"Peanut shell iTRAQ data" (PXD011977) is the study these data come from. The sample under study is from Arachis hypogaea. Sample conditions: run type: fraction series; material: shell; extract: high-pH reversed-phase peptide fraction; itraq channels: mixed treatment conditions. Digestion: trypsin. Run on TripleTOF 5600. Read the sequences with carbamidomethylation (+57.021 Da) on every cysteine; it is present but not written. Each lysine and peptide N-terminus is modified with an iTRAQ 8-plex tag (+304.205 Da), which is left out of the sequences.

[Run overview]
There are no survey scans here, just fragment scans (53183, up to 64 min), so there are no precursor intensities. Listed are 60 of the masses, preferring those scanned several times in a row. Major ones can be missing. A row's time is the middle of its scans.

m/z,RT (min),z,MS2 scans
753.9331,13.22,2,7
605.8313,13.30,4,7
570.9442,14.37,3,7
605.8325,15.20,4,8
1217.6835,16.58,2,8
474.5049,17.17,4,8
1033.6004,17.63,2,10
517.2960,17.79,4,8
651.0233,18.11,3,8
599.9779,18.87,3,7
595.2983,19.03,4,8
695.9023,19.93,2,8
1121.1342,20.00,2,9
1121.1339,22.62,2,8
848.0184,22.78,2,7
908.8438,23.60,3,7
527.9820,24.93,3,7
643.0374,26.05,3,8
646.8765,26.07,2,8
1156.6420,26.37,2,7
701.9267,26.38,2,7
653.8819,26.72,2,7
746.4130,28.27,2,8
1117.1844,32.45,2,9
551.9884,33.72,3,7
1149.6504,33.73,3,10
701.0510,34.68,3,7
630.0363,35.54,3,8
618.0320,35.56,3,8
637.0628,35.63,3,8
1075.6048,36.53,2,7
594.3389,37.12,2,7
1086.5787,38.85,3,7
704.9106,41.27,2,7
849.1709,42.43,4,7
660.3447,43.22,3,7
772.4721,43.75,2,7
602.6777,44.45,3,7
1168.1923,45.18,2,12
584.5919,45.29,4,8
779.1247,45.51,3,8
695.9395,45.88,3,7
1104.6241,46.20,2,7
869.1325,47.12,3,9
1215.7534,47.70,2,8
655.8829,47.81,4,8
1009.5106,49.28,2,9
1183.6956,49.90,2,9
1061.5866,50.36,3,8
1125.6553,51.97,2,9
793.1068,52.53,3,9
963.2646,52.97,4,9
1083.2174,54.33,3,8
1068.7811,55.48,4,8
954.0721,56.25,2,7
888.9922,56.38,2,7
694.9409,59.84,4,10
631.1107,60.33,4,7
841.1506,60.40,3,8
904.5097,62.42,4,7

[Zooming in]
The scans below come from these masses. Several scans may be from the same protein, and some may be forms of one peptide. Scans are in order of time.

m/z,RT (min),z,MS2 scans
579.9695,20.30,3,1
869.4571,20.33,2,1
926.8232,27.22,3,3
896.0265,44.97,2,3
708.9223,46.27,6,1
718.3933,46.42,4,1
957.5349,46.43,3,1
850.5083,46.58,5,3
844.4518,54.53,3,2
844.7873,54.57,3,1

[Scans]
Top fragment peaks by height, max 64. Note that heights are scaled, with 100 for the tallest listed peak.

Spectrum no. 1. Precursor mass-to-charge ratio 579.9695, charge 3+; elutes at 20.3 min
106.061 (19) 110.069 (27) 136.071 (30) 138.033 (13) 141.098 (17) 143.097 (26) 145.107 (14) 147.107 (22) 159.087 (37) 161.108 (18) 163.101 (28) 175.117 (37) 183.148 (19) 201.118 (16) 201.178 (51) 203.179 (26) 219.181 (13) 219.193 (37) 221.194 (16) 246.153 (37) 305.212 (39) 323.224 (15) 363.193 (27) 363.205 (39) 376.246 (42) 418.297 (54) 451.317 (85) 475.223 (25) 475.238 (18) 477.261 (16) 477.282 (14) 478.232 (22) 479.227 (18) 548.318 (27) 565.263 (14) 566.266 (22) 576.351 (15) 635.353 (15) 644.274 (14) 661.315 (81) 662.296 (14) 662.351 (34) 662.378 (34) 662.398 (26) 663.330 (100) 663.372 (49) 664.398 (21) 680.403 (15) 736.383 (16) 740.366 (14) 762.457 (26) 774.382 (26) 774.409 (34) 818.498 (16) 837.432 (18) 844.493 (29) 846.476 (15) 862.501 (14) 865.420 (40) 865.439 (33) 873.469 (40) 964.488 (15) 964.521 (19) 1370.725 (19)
Assigned peaks: 175.12: y1 +R | 246.15: y2 +A | 475.22: y4 +ND | 661.32: y5 +W | 774.38: y6 +L | 873.47: y7 +V | 376.25: b1 +A | 736.38: b5 | 865.42: b6 +E | 964.49: b7 +V | 644.27: y5-NH3 | 305.21: whole tag
Assignment: AGSDTEVLWNDAR (very strong)

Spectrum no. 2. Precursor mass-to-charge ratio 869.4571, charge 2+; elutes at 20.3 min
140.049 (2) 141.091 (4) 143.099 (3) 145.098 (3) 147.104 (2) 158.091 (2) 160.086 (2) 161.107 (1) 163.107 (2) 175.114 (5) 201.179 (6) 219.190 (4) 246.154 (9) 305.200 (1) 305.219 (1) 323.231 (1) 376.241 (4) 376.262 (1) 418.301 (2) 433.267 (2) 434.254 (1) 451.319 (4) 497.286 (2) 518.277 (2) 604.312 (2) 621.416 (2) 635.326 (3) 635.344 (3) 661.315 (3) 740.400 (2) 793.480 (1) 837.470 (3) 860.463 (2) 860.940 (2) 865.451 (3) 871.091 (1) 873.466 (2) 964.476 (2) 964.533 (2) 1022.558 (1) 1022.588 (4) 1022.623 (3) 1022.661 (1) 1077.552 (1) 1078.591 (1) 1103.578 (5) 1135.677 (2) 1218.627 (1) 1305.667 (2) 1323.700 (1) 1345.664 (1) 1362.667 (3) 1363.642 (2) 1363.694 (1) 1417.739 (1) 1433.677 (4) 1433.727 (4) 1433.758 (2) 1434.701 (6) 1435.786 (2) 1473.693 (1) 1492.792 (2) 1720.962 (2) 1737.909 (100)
Same neutral mass as scan 1, at another charge and at about the same time. The peaks in common include scan 1's b1, b7, y1, y2, y5 and y7.
Assigned peaks: 175.11: y1 +R | 246.15: y2 +A | 661.32: y5 +WND | 873.47: y7 +VL | 376.24: b1 +A | 433.27: b2 +G | 635.33: b4 +SD | 964.48: b7 +TEV | 1077.55: b8 +L | 158.09: y1-NH3 | 860.94: precursor-NH3^2
Assignment: AGSDTEVLWNDAR (strong)

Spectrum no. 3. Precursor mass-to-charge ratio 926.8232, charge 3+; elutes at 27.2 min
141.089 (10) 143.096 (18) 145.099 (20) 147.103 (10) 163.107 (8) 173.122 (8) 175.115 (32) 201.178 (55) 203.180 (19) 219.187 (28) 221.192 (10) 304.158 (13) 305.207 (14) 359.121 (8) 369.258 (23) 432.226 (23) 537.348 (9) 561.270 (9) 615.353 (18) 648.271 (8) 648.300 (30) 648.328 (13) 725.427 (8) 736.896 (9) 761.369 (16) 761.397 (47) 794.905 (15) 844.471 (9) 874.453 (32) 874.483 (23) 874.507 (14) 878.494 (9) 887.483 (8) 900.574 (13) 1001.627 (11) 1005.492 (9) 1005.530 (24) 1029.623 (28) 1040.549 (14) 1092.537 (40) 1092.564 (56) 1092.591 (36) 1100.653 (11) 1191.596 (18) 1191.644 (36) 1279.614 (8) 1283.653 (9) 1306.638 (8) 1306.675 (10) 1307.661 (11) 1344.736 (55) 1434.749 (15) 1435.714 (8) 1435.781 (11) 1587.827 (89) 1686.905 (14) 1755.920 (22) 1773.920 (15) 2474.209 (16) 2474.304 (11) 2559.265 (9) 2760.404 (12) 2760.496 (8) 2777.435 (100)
Assigned peaks: 304.16: y2 +ER | 432.23: y3 +Q | 561.27: y4 +E | 648.30: y5 +S | 761.37: y6 +L | 874.45: y7 +L | 1005.49: y8 +M | 1092.54: y9 +S | 1191.60: y10 +V | 1306.64: y11 +D | 369.26: b1^2 +K | 900.57: b2 +Y | 1029.62: b3 +E | 1100.65: b4 +A | 615.35: b5^2 +E | 1344.74: b6 +D | 736.90: b7^2 +Q | 1587.83: b8 +D | 1686.91: b9 +V | 1773.92: b10 +S | 1755.92: b10-H2O | 1001.63: a3 | 359.12: DQD internal
Assignment: KYEAEDQDVSMLLSEQER (very strong)

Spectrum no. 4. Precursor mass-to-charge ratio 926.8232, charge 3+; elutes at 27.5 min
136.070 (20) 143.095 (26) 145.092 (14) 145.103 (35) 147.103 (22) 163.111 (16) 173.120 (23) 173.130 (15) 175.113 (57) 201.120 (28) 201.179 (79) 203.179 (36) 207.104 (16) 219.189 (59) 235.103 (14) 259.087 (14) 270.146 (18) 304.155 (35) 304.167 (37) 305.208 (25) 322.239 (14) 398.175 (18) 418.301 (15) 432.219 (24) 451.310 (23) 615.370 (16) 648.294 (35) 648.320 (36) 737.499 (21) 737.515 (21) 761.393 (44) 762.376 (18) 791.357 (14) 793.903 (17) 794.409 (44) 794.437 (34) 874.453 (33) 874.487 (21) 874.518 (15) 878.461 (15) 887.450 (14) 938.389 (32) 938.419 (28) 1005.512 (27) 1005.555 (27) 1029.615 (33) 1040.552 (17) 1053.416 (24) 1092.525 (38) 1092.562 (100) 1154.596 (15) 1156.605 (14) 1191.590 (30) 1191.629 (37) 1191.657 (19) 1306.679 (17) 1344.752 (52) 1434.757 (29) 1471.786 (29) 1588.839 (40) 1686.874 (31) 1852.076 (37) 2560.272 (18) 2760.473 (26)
The same precursor as scan 3 and at about the same time. Recurring here: that scan's b9, y2, y3, y5, y7, y8, y9 and y10.
Assigned peaks: 304.17: y2 +ER | 432.22: y3 +Q | 648.29: y5 +SE | 761.39: y6 +L | 874.45: y7 +L | 1005.51: y8 +M | 1092.53: y9 +S | 1191.59: y10 +V | 737.52: b1 +K | 1029.62: b3 +YE | 794.41: b8^2 | 1686.87: b9 +V | 887.45: b10^2 +S | 878.46: b10-H2O^2
Assignment: KYEAEDQDVSMLLSEQER (very strong)

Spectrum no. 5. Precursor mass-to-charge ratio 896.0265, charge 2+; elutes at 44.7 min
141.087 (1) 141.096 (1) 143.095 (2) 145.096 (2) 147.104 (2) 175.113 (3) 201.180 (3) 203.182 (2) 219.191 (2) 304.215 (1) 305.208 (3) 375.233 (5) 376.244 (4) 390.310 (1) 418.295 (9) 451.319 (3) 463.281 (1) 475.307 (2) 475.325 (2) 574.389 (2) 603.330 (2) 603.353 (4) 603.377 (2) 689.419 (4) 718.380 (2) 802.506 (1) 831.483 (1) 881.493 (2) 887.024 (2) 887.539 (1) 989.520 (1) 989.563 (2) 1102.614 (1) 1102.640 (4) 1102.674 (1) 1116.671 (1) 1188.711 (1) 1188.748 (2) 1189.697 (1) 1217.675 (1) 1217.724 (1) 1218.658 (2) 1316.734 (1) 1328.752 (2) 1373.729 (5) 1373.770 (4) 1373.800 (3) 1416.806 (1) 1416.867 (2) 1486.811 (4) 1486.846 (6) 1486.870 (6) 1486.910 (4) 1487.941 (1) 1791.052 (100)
Assigned peaks: 375.23: y3 +SIR | 603.35: y5 +LD | 718.38: y6 +D | 989.52: y9 +SAI | 1102.61: y10 +L | 1316.73: y12 +VD | 1373.73: y13 +G | 418.30: b1 +L | 475.33: b2 +G | 574.39: b3 +V | 689.42: b4 +D | 802.51: b5 +L | 1416.81: b11 | 390.31: a1 | 887.02: precursor-H2O^2
Assignment: LGVDLSAIDLDSIR (very strong)

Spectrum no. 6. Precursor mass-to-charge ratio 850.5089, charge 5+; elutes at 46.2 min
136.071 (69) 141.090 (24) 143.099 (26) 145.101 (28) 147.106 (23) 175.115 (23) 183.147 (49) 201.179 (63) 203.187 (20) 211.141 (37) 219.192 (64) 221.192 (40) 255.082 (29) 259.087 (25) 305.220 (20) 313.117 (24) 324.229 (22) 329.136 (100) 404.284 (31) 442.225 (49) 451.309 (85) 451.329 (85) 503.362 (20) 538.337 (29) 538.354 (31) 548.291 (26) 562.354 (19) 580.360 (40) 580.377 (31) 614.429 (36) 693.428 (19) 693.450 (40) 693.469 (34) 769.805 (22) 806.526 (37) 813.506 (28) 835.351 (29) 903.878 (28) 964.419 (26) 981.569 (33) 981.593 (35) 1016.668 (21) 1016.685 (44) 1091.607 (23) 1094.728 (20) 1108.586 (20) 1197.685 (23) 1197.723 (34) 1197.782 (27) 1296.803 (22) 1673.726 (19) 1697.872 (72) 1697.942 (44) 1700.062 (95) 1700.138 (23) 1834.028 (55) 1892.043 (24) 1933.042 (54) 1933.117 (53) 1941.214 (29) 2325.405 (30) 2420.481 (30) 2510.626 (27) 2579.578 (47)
Assigned peaks: 451.33: y1 +K | 580.36: y2 +E | 693.45: y3 +L | 806.53: y4 +L | 1016.67: y6 +PI | 1094.73: b4 | 1941.21: b9 | 2325.41: b13 | 813.51: b14^3 +L | 903.88: b17^3 +AAE | 562.35: y2-H2O | 451.31: y5-H2O^2 | 2420.48: b14-H2O
Assignment: KIPFLGDKEPISSLAAEYESGSPILLEK (strong)

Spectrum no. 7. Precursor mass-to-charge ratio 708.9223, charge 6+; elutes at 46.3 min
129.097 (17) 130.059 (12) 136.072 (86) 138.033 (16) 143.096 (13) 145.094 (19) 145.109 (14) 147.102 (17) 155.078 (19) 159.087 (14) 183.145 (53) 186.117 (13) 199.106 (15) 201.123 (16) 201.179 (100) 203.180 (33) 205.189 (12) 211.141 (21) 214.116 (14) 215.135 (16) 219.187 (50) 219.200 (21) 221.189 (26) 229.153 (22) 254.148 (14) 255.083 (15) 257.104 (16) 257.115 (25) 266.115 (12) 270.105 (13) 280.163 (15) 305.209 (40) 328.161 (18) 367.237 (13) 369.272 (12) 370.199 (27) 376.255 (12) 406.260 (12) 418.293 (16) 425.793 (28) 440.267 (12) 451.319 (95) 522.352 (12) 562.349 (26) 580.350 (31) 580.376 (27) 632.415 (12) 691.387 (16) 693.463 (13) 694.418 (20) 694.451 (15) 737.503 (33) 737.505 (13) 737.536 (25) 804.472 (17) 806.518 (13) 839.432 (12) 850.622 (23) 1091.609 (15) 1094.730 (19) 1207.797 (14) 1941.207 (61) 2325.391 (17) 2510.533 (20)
Same neutral mass as scan 6, in a different charge state and at about the same time. The peaks in common include scan 6's b4, b9, b13, y1, y2 and y4.
Assigned peaks: 451.32: y1 +K | 580.35: y2 +E | 806.52: y4 +LL | 737.51: b1 +K | 1094.73: b4 +IPF | 1207.80: b5 +L | 1941.21: b9 | 2325.39: b13 | 562.35: y2-H2O | 305.21: whole tag
Assignment: KIPFLGDKEPISSLAAEYESGSPILLEK (strong)

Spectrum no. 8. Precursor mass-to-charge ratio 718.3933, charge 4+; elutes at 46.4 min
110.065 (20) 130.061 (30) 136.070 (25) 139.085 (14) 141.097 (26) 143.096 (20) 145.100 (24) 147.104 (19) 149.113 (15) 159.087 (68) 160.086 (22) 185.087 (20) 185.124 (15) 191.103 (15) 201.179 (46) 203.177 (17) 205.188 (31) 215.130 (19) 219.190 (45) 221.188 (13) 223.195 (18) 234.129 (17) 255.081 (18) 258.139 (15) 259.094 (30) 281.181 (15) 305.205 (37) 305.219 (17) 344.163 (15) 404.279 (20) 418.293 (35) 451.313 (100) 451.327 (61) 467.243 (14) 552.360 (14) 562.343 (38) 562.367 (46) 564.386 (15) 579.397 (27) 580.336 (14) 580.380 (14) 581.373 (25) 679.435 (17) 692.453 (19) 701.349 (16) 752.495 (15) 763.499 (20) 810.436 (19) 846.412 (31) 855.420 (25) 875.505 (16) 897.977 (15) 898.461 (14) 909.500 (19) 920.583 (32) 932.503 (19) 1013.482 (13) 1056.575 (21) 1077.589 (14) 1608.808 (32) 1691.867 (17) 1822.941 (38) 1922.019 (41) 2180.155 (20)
Assigned peaks: 451.31: y1 +K | 692.45: y3 +LQ | 763.50: y4 +A | 581.37: y7^2 +LVW | 418.29: b1 +I | 810.44: b4 +YDN | 909.50: b5 +V | 1056.58: b6 +F | 855.42: b12^2 | 562.34: y2-NH3 | 846.41: b12-H2O^2
Assignment: IYDNVFDANHDTLVWALQK (strong)

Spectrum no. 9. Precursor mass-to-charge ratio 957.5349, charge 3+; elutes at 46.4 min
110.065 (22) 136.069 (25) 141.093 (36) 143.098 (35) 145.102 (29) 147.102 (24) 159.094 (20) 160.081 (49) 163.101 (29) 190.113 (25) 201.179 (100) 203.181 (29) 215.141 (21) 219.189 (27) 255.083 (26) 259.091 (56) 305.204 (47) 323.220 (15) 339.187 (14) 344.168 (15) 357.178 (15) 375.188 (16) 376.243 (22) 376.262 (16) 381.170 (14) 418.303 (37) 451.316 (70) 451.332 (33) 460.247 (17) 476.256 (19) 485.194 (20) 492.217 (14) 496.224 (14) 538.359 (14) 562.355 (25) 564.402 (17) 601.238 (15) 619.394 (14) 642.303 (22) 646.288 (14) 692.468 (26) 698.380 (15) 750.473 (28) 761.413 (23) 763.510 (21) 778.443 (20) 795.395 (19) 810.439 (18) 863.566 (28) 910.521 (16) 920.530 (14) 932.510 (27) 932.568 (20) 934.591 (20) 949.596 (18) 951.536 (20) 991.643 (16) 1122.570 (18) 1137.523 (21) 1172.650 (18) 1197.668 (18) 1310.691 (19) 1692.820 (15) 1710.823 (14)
The same neutral mass as scan 8, in a different charge state and at about the same time. The peaks in common include that scan's b1, b4, y1, y3 and y4.
Assigned peaks: 451.32: y1 +K | 692.47: y3 +LQ | 763.51: y4 +A | 949.60: y5 +W | 418.30: b1 +I | 810.44: b4 +YDN | 562.36: y2-NH3 | 932.57: y5-NH3 | 1692.82: b12-NH3 | 951.54: precursor-H2O^3 | 159.09: imm(W)
Assignment: IYDNVFDANHDTLVWALQK (strong)

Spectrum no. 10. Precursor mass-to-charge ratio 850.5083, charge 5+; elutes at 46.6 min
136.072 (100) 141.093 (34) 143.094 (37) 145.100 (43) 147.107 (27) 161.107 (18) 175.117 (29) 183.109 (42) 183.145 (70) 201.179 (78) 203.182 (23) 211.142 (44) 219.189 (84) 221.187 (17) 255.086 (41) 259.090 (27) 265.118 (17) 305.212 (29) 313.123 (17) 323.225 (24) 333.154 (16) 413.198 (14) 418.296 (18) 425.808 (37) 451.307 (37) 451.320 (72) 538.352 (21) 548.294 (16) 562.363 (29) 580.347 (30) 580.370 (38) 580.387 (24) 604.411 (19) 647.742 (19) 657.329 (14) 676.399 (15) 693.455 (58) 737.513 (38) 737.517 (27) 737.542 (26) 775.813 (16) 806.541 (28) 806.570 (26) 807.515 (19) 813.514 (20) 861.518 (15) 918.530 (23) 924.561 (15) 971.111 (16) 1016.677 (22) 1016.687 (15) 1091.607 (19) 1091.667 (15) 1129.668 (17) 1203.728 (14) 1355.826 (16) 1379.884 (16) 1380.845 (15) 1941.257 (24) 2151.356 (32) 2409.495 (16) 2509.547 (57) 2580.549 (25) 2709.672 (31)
Same precursor as scan 6 and at about the same time. The peaks in common include scan 6's b14^3, y1, y2, y3, y4 and y6.
Assigned peaks: 451.32: y1 +K | 580.37: y2 +E | 693.46: y3 +L | 806.54: y4 +L | 1016.68: y6 +PI | 737.51: b1 +K | 425.81: b2^2 +I | 604.41: b5^2 +PFL | 971.11: b9^2 | 647.74: b9^3 | 2151.36: b11 +PI | 775.81: b13^3 +SS | 813.51: b14^3 +L | 2509.55: b15 +A | 562.36: y2-H2O | 451.31: y5-H2O^2
Assignment: KIPFLGDKEPISSLAAEYESGSPILLEK (strong)

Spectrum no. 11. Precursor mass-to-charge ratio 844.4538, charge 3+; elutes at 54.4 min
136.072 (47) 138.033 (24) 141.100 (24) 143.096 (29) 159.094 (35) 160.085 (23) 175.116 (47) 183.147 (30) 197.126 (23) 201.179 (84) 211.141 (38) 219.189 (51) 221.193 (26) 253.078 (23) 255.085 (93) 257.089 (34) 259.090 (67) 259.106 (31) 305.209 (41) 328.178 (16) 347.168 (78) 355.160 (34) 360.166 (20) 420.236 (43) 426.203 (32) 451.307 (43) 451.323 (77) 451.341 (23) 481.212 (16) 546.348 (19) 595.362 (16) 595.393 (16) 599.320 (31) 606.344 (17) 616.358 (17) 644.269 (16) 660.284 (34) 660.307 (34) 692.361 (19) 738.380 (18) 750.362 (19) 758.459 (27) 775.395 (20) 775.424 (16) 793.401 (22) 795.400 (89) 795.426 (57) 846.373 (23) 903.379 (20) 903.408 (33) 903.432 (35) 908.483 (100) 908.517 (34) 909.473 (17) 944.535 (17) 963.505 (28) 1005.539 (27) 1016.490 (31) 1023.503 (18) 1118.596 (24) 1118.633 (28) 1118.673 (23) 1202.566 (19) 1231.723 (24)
Assigned peaks: 175.12: y1 +R | 347.17: y3 +GD | 660.28: y6 +PTD | 846.37: y7 +W | 903.41: y8 +G | 1016.49: y9 +I | 1202.57: y11 +GE | 595.36: a3 | 159.09: imm(W)
Assignment: NGFGNLPIIVGEIGWPTDGDR (strong)

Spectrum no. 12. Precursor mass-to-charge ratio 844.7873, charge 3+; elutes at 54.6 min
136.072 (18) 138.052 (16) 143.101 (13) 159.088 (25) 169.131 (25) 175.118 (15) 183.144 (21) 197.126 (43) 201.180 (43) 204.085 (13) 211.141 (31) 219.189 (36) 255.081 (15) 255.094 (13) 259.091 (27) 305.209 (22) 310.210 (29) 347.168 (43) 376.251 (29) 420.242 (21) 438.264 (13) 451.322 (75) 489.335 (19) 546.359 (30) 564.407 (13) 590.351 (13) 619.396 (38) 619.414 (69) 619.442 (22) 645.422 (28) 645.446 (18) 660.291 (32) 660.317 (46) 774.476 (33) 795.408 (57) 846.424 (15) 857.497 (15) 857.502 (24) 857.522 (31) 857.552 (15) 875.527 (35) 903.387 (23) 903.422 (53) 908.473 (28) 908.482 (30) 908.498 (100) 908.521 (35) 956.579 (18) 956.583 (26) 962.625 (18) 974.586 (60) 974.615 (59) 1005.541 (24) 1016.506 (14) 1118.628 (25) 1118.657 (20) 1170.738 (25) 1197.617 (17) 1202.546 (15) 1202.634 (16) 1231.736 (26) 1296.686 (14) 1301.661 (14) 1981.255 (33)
Relative to scan 11, the neutral mass is about 1.00 Da heavier. Recurring here: that scan's y1, y3, y6, y8 and y11.
Assigned peaks: 175.12: y1 +R | 347.17: y3 +GD | 660.29: y6 +PTD | 903.39: y8 +GW | 1202.55: y11 +GEI | 420.24: b1 +N(deam) | 795.41: b5 | 908.48: b6 +L | 1005.54: b7 +P | 1118.63: b8 +I
Assignment: N(deam)GFGNLPIIVGEIGWPTDGDR (very strong)

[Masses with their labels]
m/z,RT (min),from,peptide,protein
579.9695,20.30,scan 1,AGSDTEVLWNDAR,Eukaryotic translation initiation factor 3 subunit B (A0A444X619)
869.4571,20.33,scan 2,AGSDTEVLWNDAR,Eukaryotic translation initiation factor 3 subunit B (A0A444X619)
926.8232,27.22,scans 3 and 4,KYEAEDQDVSMLLSEQER,Eukaryotic translation initiation factor 3 subunit B (A0A444X619)
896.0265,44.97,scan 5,LGVDLSAIDLDSIR,Eukaryotic translation initiation factor 3 subunit B (A0A444X619)
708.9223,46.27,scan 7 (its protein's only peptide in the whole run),KIPFLGDKEPISSLAAEYESGSPILLEK,Ubiquitin thioesterase (A0A445BB38) (rests on one peptide)
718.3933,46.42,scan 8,IYDNVFDANHDTLVWALQK,"glucan endo-1,3-beta-D-glucosidase (A0A444YUT7)"
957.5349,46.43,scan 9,IYDNVFDANHDTLVWALQK,"glucan endo-1,3-beta-D-glucosidase (A0A444YUT7)"
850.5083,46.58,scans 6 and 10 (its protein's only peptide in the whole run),KIPFLGDKEPISSLAAEYESGSPILLEK,Ubiquitin thioesterase (A0A445BB38) (rests on one peptide)
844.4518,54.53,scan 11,NGFGNLPIIVGEIGWPTDGDR,"glucan endo-1,3-beta-D-glucosidase (A0A444YUT7)"
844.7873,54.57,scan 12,N(deam)GFGNLPIIVGEIGWPTDGDR,"glucan endo-1,3-beta-D-glucosidase (A0A444YUT7)"

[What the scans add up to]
- Scans 1, 2, 3, 4 and 5: 3 peptides of Eukaryotic translation initiation factor 3 subunit B (Ahy_B10g104643, A0A444X619). These scans cover residues 17-30, 189-201 and 634-651 of its 717 residues.
- Scans 8, 9, 11 and 12: 2 peptides of glucan endo-1,3-beta-D-glucosidase (Ahy_B06g085489, A0A444YUT7). These scans cover residues 237-276 of its 479 residues.